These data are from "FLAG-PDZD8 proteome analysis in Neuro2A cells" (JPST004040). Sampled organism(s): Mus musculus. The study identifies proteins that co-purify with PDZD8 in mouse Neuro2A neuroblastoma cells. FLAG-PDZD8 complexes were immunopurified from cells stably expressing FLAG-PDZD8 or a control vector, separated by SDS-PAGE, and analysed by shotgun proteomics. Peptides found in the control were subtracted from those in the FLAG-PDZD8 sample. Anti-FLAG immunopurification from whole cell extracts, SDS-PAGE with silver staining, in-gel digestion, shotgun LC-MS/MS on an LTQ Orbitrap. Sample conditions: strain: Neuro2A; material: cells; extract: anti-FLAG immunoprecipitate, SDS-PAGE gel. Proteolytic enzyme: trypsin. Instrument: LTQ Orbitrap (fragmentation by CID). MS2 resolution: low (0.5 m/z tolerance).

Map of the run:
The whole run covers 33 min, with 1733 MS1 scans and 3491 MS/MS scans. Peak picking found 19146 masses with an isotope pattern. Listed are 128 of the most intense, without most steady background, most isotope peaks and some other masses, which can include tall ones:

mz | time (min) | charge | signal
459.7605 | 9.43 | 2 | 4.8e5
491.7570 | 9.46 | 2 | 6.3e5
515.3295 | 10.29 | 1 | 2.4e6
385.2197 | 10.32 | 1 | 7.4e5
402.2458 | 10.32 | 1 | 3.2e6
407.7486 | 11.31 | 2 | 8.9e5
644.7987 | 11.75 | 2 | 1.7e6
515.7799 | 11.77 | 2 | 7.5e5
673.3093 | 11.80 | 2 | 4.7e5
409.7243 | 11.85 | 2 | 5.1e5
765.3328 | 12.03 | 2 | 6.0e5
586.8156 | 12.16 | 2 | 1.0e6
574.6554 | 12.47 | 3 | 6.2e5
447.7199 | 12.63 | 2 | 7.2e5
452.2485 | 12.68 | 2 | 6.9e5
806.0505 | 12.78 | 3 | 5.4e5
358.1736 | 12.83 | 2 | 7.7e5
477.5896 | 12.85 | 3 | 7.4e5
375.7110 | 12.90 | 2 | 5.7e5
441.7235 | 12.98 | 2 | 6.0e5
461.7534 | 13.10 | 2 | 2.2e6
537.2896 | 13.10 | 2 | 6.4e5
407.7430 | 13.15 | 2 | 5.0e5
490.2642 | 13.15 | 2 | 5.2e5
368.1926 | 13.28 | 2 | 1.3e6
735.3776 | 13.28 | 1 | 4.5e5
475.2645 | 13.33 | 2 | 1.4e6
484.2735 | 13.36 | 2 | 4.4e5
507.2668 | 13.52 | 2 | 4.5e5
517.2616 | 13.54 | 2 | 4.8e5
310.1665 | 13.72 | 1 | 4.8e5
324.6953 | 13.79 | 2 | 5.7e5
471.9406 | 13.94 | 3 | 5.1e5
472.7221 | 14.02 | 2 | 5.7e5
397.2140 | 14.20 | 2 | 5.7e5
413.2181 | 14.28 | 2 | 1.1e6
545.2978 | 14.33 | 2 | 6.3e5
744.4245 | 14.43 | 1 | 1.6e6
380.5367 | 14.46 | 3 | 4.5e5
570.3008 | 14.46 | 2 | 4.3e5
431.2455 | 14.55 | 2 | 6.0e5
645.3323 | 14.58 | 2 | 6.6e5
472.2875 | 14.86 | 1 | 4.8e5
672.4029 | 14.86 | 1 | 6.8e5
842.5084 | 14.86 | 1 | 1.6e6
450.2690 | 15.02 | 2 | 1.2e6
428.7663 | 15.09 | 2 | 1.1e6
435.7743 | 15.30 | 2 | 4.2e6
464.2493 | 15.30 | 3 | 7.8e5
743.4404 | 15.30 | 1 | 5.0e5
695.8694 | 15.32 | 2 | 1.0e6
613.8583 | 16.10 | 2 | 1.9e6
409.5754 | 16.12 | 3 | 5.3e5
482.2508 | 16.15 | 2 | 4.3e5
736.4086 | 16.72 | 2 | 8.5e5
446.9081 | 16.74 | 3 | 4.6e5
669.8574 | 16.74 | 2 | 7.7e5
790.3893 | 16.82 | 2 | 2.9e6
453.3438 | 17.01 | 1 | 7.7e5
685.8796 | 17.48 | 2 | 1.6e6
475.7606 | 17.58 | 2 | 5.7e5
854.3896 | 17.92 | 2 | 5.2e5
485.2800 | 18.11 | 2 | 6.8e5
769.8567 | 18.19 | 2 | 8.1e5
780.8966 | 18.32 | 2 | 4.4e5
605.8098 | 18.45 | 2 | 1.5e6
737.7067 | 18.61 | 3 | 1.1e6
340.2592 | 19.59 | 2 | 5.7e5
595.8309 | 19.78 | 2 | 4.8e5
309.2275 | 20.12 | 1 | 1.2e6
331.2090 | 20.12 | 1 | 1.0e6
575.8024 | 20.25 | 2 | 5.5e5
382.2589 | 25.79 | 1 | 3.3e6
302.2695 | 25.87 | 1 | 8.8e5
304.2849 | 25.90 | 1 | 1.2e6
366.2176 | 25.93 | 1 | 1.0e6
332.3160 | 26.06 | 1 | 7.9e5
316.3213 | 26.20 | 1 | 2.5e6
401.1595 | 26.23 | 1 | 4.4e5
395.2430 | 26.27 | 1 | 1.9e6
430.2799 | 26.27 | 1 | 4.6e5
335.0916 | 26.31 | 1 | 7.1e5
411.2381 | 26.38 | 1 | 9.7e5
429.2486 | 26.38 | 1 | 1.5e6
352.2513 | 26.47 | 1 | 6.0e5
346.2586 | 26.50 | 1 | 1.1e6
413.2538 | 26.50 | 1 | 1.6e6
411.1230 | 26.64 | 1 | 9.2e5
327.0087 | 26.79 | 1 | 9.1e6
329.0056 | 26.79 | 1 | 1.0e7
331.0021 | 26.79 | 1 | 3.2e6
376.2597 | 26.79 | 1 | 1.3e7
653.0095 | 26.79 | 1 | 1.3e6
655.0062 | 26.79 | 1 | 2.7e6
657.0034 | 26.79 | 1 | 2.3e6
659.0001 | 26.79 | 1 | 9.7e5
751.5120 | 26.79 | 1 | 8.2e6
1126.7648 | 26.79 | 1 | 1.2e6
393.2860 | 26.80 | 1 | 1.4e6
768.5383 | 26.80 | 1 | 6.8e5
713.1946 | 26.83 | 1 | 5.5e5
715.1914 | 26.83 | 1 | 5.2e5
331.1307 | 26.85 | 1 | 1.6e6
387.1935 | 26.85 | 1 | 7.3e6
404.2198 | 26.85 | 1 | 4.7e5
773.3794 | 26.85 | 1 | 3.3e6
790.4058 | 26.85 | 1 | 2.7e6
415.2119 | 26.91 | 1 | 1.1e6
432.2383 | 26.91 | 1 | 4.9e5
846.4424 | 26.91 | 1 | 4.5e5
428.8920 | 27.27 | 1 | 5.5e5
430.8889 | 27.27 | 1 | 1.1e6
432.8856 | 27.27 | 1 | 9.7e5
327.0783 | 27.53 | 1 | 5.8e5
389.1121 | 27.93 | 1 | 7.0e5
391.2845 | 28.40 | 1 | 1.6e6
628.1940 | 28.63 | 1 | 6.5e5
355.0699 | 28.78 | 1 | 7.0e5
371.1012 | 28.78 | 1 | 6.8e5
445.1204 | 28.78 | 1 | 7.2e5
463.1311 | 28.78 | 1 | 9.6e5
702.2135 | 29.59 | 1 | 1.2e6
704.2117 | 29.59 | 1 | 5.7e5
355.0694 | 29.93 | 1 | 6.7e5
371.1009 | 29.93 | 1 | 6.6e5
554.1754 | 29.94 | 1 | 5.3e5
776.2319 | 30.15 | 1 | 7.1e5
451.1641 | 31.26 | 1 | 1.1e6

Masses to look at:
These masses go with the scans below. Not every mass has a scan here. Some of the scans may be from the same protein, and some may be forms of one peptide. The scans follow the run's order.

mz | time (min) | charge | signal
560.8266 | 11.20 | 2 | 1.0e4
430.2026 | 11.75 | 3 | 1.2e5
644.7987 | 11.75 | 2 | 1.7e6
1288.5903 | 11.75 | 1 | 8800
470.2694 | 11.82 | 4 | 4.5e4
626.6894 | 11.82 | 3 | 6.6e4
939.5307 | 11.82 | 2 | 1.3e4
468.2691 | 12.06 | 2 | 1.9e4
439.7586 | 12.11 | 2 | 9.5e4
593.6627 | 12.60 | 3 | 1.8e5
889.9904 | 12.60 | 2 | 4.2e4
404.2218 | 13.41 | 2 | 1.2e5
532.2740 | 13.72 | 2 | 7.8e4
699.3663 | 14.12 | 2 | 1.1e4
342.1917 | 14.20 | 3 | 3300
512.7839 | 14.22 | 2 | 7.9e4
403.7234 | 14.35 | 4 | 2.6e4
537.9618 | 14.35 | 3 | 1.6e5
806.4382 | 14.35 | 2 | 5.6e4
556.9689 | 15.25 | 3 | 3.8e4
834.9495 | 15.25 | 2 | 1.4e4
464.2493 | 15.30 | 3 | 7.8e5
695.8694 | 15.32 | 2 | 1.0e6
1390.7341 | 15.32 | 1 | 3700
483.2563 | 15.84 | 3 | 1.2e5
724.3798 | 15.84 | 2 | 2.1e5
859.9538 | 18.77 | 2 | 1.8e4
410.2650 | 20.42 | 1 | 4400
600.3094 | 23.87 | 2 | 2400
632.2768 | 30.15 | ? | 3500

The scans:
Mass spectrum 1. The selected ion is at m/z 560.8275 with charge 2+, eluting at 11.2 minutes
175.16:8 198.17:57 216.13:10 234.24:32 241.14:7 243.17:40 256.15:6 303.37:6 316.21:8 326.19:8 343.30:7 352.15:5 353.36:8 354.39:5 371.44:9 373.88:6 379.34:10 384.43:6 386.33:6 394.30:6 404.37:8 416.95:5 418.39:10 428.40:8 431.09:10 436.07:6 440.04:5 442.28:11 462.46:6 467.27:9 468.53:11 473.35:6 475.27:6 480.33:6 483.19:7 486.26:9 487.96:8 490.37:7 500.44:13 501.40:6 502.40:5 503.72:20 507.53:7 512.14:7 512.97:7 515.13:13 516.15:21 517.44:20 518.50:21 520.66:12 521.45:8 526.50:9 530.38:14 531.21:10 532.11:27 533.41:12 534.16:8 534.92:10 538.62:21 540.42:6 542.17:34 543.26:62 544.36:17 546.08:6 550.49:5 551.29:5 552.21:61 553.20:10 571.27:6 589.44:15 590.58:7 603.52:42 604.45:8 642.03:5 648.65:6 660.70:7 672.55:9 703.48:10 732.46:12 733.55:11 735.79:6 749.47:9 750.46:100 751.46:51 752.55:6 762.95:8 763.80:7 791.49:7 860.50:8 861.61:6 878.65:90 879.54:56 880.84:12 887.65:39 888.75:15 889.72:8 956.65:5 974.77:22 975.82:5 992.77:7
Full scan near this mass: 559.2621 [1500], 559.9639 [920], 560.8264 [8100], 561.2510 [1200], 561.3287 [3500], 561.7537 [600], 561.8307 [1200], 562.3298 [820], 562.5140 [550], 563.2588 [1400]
Matched peaks: 234.24 -> y2, 418.39 -> y4, 603.52 -> y6, 750.46 -> y7, 878.65 -> y8, 243.17 -> b2, 371.44 -> b3, 518.50 -> b4, 589.44 -> b5, 703.48 -> b6, 887.65 -> b8, 974.77 -> b9, 732.46 -> y7-H2O, 353.36 -> b3-H2O, 500.44 -> b4-H2O, 956.65 -> b9-H2O, 490.37 -> a4, 552.21 -> p-H2O 2+, 590.58 -> b5 isotope, 604.45 -> y6 isotope, 751.46 -> y7 isotope, 879.54 -> y8 isotope, 888.75 -> b8 isotope, 975.82 -> b9 isotope
Peptide call: (+57.02)-GKKFANALSK
Posterior probability: 0.80
Competing matches: none

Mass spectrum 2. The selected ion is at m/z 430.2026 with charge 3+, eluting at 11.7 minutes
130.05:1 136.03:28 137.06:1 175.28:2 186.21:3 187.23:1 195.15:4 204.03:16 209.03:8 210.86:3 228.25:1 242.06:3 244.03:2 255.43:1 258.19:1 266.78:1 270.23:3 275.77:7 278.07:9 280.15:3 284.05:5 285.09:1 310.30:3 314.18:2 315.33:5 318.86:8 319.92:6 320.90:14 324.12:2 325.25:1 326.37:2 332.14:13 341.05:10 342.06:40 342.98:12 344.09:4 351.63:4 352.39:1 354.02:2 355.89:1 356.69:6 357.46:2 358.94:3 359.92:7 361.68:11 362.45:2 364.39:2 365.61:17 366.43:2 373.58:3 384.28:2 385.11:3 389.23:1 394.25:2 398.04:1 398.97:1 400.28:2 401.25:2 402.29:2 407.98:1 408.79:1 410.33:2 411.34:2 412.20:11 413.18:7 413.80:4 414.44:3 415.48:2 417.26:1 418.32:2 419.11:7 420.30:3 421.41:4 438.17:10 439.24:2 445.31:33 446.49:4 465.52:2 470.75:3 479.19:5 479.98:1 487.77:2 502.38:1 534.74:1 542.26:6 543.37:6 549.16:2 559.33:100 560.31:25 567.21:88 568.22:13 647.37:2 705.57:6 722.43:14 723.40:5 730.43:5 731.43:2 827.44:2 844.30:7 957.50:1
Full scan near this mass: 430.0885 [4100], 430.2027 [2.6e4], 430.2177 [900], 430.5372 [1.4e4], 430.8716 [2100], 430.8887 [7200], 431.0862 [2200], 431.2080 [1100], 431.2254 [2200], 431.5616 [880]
Matched peaks: 204.03 -> y2, 332.14 -> y3, 445.31 -> y4, 559.33 -> y5, 280.15 -> y5 2+, 722.43 -> y6, 361.68 -> y6 2+, 195.15 -> b2, 438.17 -> b4, 567.21 -> b5, 365.61 -> b6 2+, 844.30 -> b7, 479.19 -> b8 2+, 543.37 -> b9 2+, 314.18 -> y3-H2O, 542.26 -> y5-NH3, 136.03 -> imm. Y, 439.24 -> b4 isotope, 446.49 -> y4 isotope, 560.31 -> y5 isotope, 568.22 -> b5 isotope, 723.40 -> y6 isotope
Peptide call: HGENEYNLQGK
Posterior probability: 0.99
Competing matches: none

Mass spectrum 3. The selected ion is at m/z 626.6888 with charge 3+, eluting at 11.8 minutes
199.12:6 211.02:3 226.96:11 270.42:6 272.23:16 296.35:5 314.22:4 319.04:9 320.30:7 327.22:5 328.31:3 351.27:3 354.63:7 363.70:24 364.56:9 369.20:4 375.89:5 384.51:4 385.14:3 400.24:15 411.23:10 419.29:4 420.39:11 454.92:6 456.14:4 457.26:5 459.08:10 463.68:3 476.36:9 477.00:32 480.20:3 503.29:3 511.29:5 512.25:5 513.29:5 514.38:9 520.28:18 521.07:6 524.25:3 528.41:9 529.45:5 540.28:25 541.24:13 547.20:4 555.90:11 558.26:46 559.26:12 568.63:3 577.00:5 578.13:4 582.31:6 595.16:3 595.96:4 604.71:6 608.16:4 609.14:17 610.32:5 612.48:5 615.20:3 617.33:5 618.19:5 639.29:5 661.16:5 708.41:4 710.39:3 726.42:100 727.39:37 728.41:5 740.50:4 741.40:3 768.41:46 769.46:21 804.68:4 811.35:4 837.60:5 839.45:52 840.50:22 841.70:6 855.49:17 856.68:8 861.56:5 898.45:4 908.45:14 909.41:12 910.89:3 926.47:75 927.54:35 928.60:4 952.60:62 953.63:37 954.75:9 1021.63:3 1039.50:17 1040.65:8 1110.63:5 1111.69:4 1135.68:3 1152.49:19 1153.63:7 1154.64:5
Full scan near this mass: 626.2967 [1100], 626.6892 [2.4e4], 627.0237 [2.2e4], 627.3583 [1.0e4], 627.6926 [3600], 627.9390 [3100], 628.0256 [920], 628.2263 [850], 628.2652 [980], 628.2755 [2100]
Matched peaks: 272.23 -> y2, 400.24 -> y3, 528.41 -> y4, 726.42 -> y6, 363.70 -> y6 2+, 855.49 -> y7, 952.60 -> y8, 477.00 -> y8 2+, 1039.50 -> y9, 520.28 -> y9 2+, 1110.63 -> y10, 555.90 -> y10 2+, 861.56 -> y16 2+, 457.26 -> b4, 558.26 -> b5, 768.41 -> b7, 839.45 -> b8, 420.39 -> b8 2+, 926.47 -> b9, 463.68 -> b9 2+, 1152.49 -> b11, 708.41 -> y6-H2O, 540.28 -> b5-H2O, 411.23 -> b8-H2O 2+, 908.45 -> b9-H2O, 559.26 -> b5 isotope, 727.39 -> y6 isotope, 769.46 -> b7 isotope, 840.50 -> b8 isotope, 856.68 -> y7 isotope, 927.54 -> b9 isotope, 953.63 -> y8 isotope, 1040.65 -> y9 isotope, 1111.69 -> y10 isotope, 1153.63 -> b11 isotope
Peptide call: RNSVTPLASPEPTKKPR
Posterior probability: 0.99
Competing matches: none

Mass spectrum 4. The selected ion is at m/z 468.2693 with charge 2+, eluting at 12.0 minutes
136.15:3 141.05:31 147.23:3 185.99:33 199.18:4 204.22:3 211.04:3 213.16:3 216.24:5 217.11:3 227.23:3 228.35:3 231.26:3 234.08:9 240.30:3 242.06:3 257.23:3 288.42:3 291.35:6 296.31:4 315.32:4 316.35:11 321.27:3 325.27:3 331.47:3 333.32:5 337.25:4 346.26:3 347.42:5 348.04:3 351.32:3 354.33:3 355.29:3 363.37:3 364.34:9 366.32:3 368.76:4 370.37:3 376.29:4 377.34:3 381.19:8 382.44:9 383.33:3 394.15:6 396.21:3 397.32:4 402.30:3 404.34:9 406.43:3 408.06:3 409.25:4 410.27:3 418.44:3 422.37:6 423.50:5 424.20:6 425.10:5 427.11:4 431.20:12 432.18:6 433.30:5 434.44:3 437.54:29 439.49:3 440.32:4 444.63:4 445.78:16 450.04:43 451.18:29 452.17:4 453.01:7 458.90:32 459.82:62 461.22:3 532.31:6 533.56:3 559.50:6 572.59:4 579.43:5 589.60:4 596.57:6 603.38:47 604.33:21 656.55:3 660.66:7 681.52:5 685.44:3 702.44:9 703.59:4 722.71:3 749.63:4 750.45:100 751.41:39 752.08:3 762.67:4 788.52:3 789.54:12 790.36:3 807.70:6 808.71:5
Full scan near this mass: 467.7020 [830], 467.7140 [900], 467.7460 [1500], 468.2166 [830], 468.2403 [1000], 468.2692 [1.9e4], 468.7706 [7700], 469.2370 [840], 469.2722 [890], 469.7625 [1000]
Matched peaks: 147.23 -> y1, 234.08 -> y2, 532.31 -> y5, 603.38 -> y6, 750.45 -> y7, 185.99 -> b1, 333.32 -> b2, 404.34 -> b3, 702.44 -> b6, 789.54 -> b7, 316.35 -> b2-NH3, 685.44 -> b6-NH3, 458.90 -> p-H2O 2+, 604.33 -> y6 isotope, 703.59 -> b6 isotope, 751.41 -> y7 isotope, 790.36 -> b7 isotope
Peptide call: (+57.02)-KFANALSK
Posterior probability: 0.90
Competing matches: none

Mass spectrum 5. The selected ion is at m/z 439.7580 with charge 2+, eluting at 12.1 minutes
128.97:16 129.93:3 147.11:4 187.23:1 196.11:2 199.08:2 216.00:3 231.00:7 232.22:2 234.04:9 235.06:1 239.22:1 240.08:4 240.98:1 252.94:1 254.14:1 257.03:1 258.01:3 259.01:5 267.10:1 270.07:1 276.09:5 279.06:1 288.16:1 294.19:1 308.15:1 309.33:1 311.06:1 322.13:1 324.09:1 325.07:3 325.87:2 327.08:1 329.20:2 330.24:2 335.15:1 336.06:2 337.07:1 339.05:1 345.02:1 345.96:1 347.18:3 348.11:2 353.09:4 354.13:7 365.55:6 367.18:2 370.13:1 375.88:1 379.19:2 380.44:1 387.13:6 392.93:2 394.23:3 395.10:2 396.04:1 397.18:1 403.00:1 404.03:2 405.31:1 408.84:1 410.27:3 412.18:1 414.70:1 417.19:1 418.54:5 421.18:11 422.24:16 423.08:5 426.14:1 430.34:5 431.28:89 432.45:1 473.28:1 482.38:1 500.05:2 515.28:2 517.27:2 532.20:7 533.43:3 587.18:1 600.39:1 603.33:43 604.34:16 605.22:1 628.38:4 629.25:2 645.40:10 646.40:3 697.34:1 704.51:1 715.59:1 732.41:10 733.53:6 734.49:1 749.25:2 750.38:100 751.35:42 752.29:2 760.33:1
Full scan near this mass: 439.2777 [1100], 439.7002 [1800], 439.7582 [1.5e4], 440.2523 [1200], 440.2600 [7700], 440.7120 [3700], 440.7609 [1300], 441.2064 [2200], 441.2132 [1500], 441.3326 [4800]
Against scan 4, this peptide measures about 57.02 Da lighter. Recurring here: scan 4's y1, y2, y6 and y7. Moved by the same mass: that scan's b2 to 276.09, b6 to 645.40, b7 to 732.41.
Matched peaks: 147.11 -> y1, 234.04 -> y2, 603.33 -> y6, 750.38 -> y7, 276.09 -> b2, 645.40 -> b6, 732.41 -> b7, 128.97 -> y1-H2O, 259.01 -> b2-NH3, 628.38 -> b6-NH3, 604.34 -> y6 isotope, 629.25 -> b6-NH3 isotope, 646.40 -> b6 isotope, 733.53 -> b7 isotope, 751.35 -> y7 isotope
Peptide call: KFANALSK
Posterior probability: 0.99
Competing matches: none

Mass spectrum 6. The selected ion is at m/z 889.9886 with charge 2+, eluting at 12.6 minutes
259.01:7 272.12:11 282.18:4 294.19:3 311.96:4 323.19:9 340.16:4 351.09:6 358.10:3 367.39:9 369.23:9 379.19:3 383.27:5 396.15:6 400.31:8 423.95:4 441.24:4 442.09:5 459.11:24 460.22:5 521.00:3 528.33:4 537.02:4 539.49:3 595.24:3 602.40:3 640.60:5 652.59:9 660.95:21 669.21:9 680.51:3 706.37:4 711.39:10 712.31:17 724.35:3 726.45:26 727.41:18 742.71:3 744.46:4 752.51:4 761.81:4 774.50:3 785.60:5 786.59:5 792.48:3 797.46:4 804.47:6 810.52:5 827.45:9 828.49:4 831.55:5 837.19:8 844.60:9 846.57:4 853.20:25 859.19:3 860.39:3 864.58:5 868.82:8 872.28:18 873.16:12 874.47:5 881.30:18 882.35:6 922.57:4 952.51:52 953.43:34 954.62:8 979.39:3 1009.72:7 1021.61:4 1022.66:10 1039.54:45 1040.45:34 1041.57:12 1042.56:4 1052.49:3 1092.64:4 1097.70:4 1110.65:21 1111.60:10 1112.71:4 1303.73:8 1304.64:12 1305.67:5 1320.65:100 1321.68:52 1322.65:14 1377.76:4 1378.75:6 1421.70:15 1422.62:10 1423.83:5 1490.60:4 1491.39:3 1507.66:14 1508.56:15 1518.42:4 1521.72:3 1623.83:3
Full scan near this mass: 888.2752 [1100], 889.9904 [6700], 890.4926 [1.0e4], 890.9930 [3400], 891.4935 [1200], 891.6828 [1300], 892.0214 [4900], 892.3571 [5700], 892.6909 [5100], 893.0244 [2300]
Against scan 3, this peptide measures about 99.08 Da lighter. The peaks in common include that scan's y2, y3, y6, y8, y9 and y10. Shifted by that mass: scan 3's b4 to 358.10 (b3 here), b5 to 459.11 (b4 here), b7 to 669.21 (b6 here), b9 to 827.45 (b8 here).
Matched peaks: 272.12 -> y2, 400.31 -> y3, 726.45 -> y6, 952.51 -> y8, 1039.54 -> y9, 1110.65 -> y10, 1320.65 -> y12, 660.95 -> y12 2+, 1421.70 -> y13, 711.39 -> y13 2+, 804.47 -> y15 2+, 259.01 -> b2, 358.10 -> b3, 459.11 -> b4, 669.21 -> b6, 827.45 -> b8, 1507.66 -> b14, 383.27 -> y3-NH3, 1021.61 -> y9-H2O, 1022.66 -> y9-NH3, 1092.64 -> y10-H2O, 1303.73 -> y12-NH3, 340.16 -> b3-H2O, 441.24 -> b4-H2O, 442.09 -> b4-NH3, 712.31 -> a7, 460.22 -> b4 isotope, 828.49 -> b8 isotope, 953.43 -> y8 isotope, 1040.45 -> y9 isotope, 1111.60 -> y10 isotope, 1321.68 -> y12 isotope, 1422.62 -> y13 isotope, 1508.56 -> b14 isotope
Peptide call: (+57.02)-NSVTPLASPEPTKKPR
Posterior probability: 0.85
Competing matches: none

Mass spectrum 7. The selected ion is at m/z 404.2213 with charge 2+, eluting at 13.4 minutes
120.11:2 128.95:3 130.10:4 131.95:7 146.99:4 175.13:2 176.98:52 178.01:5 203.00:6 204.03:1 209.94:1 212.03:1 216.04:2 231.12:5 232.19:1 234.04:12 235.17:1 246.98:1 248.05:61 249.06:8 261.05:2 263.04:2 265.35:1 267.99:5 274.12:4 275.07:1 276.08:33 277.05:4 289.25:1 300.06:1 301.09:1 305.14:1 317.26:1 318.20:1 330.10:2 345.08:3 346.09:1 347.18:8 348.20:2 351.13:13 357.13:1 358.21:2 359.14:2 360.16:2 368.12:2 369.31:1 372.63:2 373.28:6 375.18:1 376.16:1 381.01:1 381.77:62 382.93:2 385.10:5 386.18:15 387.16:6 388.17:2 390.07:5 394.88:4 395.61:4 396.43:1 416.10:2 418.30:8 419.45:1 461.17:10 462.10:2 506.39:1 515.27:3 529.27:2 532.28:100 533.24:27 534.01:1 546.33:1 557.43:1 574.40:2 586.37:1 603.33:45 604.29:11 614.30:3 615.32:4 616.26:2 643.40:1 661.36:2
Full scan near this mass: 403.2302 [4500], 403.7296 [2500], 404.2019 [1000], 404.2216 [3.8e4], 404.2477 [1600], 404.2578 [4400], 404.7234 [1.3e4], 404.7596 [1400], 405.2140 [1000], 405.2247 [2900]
Against scan 5, the neutral mass is about 71.07 Da lighter. Recurring here: scan 5's y1, y2 and y6. Moved by the same mass: scan 5's b6 to 574.40 (b5 here), b7 to 661.36 (b6 here).
Matched peaks: 146.99 -> y1, 234.04 -> y2, 347.18 -> y3, 418.30 -> y4, 532.28 -> y5, 603.33 -> y6, 276.08 -> b2, 390.07 -> b3, 461.17 -> b4, 574.40 -> b5, 661.36 -> b6, 130.10 -> y1-NH3, 515.27 -> y5-NH3, 176.98 -> a1, 248.05 -> a2, 120.11 -> imm. F, 419.45 -> y4 isotope, 462.10 -> b4 isotope, 533.24 -> y5 isotope, 604.29 -> y6 isotope
Peptide call: (+57.02)-FANALSK
Posterior probability: 0.80
Competing matches: none

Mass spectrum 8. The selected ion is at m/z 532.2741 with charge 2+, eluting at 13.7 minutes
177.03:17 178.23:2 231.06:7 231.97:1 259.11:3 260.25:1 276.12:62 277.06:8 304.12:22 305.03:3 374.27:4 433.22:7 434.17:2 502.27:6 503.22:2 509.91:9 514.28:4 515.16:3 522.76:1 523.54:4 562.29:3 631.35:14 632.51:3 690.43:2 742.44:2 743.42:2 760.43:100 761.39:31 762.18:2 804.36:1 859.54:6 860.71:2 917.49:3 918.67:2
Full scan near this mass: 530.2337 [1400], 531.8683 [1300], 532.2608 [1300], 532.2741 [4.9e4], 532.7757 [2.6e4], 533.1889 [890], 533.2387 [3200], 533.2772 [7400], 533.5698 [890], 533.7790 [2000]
Matched peaks: 260.25 -> y2, 374.27 -> y3, 502.27 -> y4, 631.35 -> y5, 760.43 -> y6, 859.54 -> y7, 304.12 -> b2, 433.22 -> b3, 562.29 -> b4, 690.43 -> b5, 804.36 -> b6, 917.49 -> b7, 742.44 -> y6-H2O, 743.42 -> y6-NH3, 177.03 -> a1, 276.12 -> a2, 434.17 -> b3 isotope, 503.22 -> y4 isotope, 632.51 -> y5 isotope, 761.39 -> y6 isotope, 860.71 -> y7 isotope, 918.67 -> b7 isotope
Peptide call: (+57.02)-FVEEQNLK
Posterior probability: 0.85
Competing matches: none

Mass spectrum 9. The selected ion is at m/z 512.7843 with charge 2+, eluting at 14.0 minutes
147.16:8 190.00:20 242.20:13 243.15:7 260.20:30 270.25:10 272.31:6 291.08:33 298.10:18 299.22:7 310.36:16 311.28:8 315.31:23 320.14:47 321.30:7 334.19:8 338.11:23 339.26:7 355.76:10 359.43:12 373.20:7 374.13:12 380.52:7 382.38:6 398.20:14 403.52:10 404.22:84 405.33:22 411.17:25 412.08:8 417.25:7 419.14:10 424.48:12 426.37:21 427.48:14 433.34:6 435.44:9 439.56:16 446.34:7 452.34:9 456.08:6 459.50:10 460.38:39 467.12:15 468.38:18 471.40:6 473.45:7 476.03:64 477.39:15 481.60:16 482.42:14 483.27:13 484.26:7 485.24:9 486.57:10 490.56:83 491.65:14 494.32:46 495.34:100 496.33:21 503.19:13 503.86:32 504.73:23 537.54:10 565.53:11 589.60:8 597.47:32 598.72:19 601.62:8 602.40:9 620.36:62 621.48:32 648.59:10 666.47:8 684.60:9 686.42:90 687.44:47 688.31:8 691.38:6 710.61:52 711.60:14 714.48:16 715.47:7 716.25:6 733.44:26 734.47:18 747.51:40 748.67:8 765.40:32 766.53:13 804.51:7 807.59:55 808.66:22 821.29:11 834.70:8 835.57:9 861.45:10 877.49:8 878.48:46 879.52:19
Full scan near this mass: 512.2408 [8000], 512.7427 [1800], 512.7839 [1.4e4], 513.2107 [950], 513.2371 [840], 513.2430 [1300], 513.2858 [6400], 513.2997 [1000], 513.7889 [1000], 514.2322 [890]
Matched peaks: 147.16 -> y1, 260.20 -> y2, 359.43 -> y3, 460.38 -> y4, 597.47 -> y5, 710.61 -> y6, 355.76 -> y6 2+, 807.59 -> y7, 315.31 -> b2, 666.47 -> b5, 765.40 -> b6, 878.48 -> b7, 503.86 -> p-H2O 2+, 711.60 -> y6 isotope, 766.53 -> b6 isotope, 808.66 -> y7 isotope, 879.52 -> b7 isotope
Peptide call: (+57.02)-C(+57.02)PLHTVLK
Posterior probability: 0.90
Competing matches: none

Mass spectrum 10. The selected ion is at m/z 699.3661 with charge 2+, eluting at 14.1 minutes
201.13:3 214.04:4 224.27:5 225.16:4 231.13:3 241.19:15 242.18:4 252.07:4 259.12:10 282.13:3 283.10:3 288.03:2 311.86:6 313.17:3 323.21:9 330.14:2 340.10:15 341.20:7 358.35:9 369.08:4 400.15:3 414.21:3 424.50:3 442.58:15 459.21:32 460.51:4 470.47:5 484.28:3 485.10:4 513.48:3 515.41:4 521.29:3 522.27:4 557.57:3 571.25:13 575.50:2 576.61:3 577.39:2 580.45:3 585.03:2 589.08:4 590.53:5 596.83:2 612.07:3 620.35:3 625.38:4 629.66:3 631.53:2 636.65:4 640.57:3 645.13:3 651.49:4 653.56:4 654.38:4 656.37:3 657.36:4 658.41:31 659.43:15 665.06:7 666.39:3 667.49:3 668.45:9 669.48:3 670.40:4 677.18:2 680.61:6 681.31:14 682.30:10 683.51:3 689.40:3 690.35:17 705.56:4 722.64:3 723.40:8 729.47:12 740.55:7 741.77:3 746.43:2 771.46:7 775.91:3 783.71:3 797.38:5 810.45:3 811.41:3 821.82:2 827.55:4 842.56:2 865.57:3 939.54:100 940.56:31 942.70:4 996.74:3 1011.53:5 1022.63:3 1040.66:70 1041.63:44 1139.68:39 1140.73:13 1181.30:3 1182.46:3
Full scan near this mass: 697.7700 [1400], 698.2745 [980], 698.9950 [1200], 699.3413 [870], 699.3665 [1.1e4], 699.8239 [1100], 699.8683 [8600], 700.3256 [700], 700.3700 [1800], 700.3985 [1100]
Compared with scan 6, the neutral mass is about 381.25 Da lighter. Recurring here: scan 6's b2, b3, b4 and b8. Shifted by that mass: that scan's y8 to 571.25 (y5 here), y9 to 658.41 (y6 here), y10 to 729.47 (y7 here), y12 to 939.54 (y9 here), y13 to 1040.66 (y10 here).
Matched peaks: 571.25 -> y5, 658.41 -> y6, 729.47 -> y7, 842.56 -> y8, 939.54 -> y9, 1040.66 -> y10, 1139.68 -> y11, 259.12 -> b2, 358.35 -> b3, 459.21 -> b4, 740.55 -> b7, 827.55 -> b8, 1022.63 -> y10-H2O, 241.19 -> b2-H2O, 340.10 -> b3-H2O, 651.49 -> b6-H2O, 723.40 -> b7-NH3, 810.45 -> b8-NH3, 690.35 -> p-H2O 2+, 659.43 -> y6 isotope, 940.56 -> y9 isotope, 1041.63 -> y10 isotope, 1140.73 -> y11 isotope
Peptide call: (+57.02)-NSVTPLASPEPTK
Posterior probability: 0.55
Competing matches: none

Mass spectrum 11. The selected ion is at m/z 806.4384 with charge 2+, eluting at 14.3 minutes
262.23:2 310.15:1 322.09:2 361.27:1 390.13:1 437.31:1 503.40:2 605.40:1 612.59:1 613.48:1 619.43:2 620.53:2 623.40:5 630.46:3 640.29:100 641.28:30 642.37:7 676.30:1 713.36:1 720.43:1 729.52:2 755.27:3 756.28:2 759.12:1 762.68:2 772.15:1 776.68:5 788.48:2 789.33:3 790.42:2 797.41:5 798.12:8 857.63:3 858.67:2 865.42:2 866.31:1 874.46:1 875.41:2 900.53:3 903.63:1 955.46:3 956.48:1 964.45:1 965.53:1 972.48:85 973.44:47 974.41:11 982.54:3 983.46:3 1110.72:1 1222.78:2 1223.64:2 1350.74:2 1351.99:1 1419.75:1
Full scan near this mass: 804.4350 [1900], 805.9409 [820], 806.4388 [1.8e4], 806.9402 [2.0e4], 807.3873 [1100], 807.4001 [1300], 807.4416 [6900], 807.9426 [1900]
Matched peaks: 503.40 -> y4, 640.29 -> y5, 755.27 -> y6, 982.54 -> y8, 630.46 -> b5, 857.63 -> b7, 972.48 -> b8, 1222.78 -> b10, 623.40 -> y5-NH3, 955.46 -> b8-NH3, 797.41 -> p-H2O 2+, 641.28 -> y5 isotope, 756.28 -> y6 isotope, 858.67 -> b7 isotope, 956.48 -> b8-NH3 isotope, 973.44 -> b8 isotope, 1223.64 -> b10 isotope
Peptide call: FLVNRVQDHIQSR
Posterior probability: 0.99
Competing matches: none

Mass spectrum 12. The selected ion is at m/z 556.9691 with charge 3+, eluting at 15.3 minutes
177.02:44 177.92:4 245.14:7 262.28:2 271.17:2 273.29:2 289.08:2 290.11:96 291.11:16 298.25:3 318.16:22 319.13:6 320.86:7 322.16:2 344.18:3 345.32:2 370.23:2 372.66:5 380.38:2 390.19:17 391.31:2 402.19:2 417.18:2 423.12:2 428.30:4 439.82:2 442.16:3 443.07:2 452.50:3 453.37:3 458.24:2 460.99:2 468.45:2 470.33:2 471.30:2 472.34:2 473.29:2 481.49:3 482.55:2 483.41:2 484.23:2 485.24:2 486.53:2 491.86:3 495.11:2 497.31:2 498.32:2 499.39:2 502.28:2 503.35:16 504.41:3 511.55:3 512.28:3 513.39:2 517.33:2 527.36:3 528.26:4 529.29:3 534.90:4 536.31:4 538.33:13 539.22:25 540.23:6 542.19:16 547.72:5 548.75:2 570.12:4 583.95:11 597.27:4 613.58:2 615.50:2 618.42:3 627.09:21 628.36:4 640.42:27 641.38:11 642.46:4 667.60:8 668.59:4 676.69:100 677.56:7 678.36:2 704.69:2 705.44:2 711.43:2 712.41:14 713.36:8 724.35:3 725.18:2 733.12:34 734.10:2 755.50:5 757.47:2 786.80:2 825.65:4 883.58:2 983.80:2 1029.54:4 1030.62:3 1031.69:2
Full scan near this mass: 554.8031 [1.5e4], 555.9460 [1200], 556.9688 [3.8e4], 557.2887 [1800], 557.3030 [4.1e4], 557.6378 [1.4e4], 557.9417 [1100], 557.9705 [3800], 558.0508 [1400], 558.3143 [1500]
Against scan 11, this peptide measures about 57.02 Da heavier. Shared peaks include scan 11's y4, y5 and y6. Moved by the same mass: scan 11's b8 to 1029.54.
Matched peaks: 390.19 -> y3, 503.35 -> y4, 640.42 -> y5, 755.50 -> y6, 491.86 -> y8 2+, 627.09 -> y10 2+, 676.69 -> y11 2+, 733.12 -> y12 2+, 318.16 -> b2, 417.18 -> b3, 1029.54 -> b8, 583.95 -> b9 2+, 667.60 -> y11-H2O 2+, 177.02 -> a1, 290.11 -> a2, 391.31 -> y3 isotope, 504.41 -> y4 isotope, 641.38 -> y5 isotope, 1030.62 -> b8 isotope
Peptide call: (+57.02)-FLVNRVQDHIQSR
Posterior probability: 0.85
Competing matches: none

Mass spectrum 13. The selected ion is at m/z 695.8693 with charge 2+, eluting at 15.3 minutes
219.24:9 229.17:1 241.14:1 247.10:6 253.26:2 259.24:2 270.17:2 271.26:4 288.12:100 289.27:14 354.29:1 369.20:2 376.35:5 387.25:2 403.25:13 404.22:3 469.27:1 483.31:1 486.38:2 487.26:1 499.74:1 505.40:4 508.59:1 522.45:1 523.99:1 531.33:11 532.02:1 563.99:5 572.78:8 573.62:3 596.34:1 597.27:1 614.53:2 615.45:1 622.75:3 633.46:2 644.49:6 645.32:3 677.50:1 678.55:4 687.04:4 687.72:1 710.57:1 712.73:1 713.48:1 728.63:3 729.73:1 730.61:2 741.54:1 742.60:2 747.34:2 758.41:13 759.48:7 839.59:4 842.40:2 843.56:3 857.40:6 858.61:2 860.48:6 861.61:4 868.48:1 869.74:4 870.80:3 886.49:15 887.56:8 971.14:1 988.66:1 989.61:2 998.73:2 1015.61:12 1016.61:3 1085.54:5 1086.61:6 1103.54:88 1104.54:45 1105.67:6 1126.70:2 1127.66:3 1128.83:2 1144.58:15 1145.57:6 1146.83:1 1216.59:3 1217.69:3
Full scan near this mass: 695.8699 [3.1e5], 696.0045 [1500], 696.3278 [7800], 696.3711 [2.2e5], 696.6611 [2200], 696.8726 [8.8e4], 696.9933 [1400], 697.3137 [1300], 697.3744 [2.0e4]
Matched peaks: 288.12 -> y2, 403.25 -> y3, 531.33 -> y4, 644.49 -> y5, 758.41 -> y6, 886.49 -> y7, 1015.61 -> y8, 1144.58 -> y9, 572.78 -> y9 2+, 247.10 -> b2, 747.34 -> b6, 860.48 -> b7, 1103.54 -> b9, 1216.59 -> b10, 271.26 -> y2-NH3, 1127.66 -> y9-NH3, 1085.54 -> b9-H2O, 1086.61 -> b9-NH3, 219.24 -> a2, 687.04 -> p-H2O 2+, 404.22 -> y3 isotope, 759.48 -> y6 isotope, 861.61 -> b7 isotope, 887.56 -> y7 isotope, 1016.61 -> y8 isotope, 1104.54 -> b9 isotope, 1128.83 -> y9-NH3 isotope, 1145.57 -> y9 isotope, 1217.69 -> b10 isotope
Peptide call: FVEEQNLKDLR
Posterior probability: 0.99
Competing matches: none

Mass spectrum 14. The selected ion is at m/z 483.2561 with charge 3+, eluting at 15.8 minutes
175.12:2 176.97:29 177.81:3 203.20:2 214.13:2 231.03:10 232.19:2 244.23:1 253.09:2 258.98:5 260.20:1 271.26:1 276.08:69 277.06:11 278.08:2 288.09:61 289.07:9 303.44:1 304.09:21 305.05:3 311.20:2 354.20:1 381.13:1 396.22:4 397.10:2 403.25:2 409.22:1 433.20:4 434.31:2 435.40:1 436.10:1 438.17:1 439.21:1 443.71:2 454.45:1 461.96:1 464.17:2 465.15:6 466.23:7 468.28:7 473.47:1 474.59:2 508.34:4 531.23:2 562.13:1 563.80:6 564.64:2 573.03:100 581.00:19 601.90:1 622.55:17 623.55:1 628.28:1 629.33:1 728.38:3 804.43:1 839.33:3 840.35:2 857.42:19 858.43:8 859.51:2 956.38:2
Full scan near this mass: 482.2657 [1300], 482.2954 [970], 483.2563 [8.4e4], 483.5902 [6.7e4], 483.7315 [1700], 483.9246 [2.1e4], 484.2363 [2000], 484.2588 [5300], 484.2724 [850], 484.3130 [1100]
Compared with scan 13, this peptide measures about 57.02 Da heavier. Recurring here: scan 13's y2, y3, y4 and y9 2+. Shifted by that mass: scan 13's b2 to 304.09.
Matched peaks: 288.09 -> y2, 403.25 -> y3, 531.23 -> y4, 443.71 -> y7 2+, 508.34 -> y8 2+, 573.03 -> y9 2+, 622.55 -> y10 2+, 304.09 -> b2, 433.20 -> b3, 581.00 -> b9 2+, 563.80 -> y9-H2O 2+, 176.97 -> a1, 276.08 -> a2
Peptide call: (+57.02)-FVEEQNLKDLR
Posterior probability: 0.85
Competing matches: none

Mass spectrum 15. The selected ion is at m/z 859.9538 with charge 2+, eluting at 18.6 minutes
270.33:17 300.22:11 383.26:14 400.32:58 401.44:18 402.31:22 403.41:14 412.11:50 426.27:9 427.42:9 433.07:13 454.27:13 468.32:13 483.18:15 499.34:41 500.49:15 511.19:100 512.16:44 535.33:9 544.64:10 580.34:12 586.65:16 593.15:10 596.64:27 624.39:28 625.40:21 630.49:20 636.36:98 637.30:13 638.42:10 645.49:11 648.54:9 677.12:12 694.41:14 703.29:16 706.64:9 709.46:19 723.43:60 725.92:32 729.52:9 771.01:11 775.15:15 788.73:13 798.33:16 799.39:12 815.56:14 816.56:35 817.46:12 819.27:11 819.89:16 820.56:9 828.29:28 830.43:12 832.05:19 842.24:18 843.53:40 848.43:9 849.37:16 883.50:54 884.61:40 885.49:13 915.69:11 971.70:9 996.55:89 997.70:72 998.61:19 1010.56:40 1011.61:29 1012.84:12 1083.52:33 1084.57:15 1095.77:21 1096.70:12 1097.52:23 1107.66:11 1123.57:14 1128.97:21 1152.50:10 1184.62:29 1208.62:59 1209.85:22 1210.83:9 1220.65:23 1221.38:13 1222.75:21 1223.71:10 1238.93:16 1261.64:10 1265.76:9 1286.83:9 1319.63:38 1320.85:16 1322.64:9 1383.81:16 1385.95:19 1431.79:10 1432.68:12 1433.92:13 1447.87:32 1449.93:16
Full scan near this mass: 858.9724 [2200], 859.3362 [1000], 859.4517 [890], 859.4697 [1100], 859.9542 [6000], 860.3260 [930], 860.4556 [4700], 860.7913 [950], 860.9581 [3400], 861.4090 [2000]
Matched peaks: 400.32 -> y3, 499.34 -> y4, 636.36 -> y5, 1010.56 -> y8, 1123.57 -> y9, 1286.83 -> y10, 1449.93 -> y11, 775.15 -> y12 2+, 270.33 -> b2, 709.46 -> b5, 1083.52 -> b8, 1220.65 -> b9, 1319.63 -> b10, 1447.87 -> b11, 383.26 -> y3-NH3, 401.44 -> y3 isotope, 500.49 -> y4 isotope, 637.30 -> y5 isotope, 1011.61 -> y8 isotope, 1084.57 -> b8 isotope
Peptide call: (+57.02)-IVYYLM(+15.99)NIHVQPR
Posterior probability: 0.85
Competing matches: none

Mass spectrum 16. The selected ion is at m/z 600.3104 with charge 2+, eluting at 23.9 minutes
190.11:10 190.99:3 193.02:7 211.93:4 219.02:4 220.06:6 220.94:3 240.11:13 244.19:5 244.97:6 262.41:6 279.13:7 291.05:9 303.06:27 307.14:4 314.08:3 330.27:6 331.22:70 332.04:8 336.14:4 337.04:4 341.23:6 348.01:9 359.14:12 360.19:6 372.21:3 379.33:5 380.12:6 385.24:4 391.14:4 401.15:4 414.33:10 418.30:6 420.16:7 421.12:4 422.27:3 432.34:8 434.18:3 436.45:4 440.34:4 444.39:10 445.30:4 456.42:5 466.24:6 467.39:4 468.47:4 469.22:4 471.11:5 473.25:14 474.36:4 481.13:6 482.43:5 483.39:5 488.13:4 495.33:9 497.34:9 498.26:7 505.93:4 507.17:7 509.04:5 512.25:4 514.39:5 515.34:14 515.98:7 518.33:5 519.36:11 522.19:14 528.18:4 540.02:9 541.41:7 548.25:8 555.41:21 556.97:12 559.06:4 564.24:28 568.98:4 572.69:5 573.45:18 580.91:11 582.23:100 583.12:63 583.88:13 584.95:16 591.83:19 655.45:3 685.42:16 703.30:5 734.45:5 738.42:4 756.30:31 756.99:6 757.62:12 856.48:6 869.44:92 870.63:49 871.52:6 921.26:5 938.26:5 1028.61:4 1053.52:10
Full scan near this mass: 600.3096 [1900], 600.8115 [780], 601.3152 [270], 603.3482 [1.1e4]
Matched peaks: 522.19 -> y4, 685.42 -> y5, 756.30 -> y6, 869.44 -> y7, 331.22 -> b2, 444.39 -> b3, 515.34 -> b4, 1053.52 -> b8, 244.19 -> y2-H2O, 738.42 -> y6-H2O, 497.34 -> b4-H2O, 190.11 -> a1, 303.06 -> a2, 870.63 -> y7 isotope
Peptide call: (+57.02)-C(+57.02)LLAYFLDK
Posterior probability: 0.70
Competing matches: none

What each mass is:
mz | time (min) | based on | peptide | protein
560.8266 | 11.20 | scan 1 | (+57.02)-GKKFANALSK (uncertain) | Pfkfb3, if the peptide is right
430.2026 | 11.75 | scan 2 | HGENEYNLQGK | Pfkfb3
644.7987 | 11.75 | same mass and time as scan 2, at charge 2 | HGENEYNLQGK | Pfkfb3
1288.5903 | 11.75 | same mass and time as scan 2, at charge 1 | HGENEYNLQGK | Pfkfb3
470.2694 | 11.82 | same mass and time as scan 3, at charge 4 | RNSVTPLASPEPTKKPR | Pfkfb3
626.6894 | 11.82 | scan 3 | RNSVTPLASPEPTKKPR | Pfkfb3
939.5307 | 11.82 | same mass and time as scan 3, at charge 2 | RNSVTPLASPEPTKKPR | Pfkfb3
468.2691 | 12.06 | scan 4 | (+57.02)-KFANALSK | Pfkfb3
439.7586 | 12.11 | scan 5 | KFANALSK | Pfkfb3
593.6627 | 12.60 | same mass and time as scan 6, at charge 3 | (+57.02)-NSVTPLASPEPTKKPR | Pfkfb3
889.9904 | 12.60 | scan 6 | (+57.02)-NSVTPLASPEPTKKPR | Pfkfb3
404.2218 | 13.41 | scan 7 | (+57.02)-FANALSK (uncertain) | Pfkfb3, if the peptide is right
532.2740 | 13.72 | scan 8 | (+57.02)-FVEEQNLK | Pfkfb3
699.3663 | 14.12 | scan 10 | (+57.02)-NSVTPLASPEPTK (uncertain) | Pfkfb3, if the peptide is right
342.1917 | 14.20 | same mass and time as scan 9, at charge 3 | (+57.02)-C(+57.02)PLHTVLK | Pfkfb3 (or a close relative)
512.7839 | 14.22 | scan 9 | (+57.02)-C(+57.02)PLHTVLK | Pfkfb3 (or a close relative)
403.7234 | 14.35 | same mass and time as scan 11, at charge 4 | FLVNRVQDHIQSR | Pfkfb3
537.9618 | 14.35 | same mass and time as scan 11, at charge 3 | FLVNRVQDHIQSR | Pfkfb3
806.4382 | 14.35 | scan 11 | FLVNRVQDHIQSR | Pfkfb3
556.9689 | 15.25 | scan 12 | (+57.02)-FLVNRVQDHIQSR | Pfkfb3
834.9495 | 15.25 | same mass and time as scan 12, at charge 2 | (+57.02)-FLVNRVQDHIQSR | Pfkfb3
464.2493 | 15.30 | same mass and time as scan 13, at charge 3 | FVEEQNLKDLR | Pfkfb3
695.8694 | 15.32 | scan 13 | FVEEQNLKDLR | Pfkfb3
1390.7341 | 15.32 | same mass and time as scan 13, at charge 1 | FVEEQNLKDLR | Pfkfb3
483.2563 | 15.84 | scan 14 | (+57.02)-FVEEQNLKDLR | Pfkfb3
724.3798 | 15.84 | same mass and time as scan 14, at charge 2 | (+57.02)-FVEEQNLKDLR | Pfkfb3
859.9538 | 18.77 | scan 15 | (+57.02)-IVYYLM(+15.99)NIHVQPR | Pfkfb3
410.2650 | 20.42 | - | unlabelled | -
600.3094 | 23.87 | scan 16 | (+57.02)-C(+57.02)LLAYFLDK (uncertain) | Pfkfb3 (or a close relative), if the peptide is right
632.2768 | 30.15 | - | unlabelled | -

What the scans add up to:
- Scans 2, 3, 4, 5, 6, 8, 9, 11, 12, 13, 14 and 15: 9 peptides of 6-phosphofructo-2-kinase/fructose-2, 6-biphosphatase 3 splice variant 4 (Pfkfb3, Q3U3S6). These scans cover residues 222-247, 254-264, 277-295, 412-419 and 488-504 of its 549 residues. 1 of the peptides could also come from a close relative. Scans 1, 7, 10 and 16 may belong here too.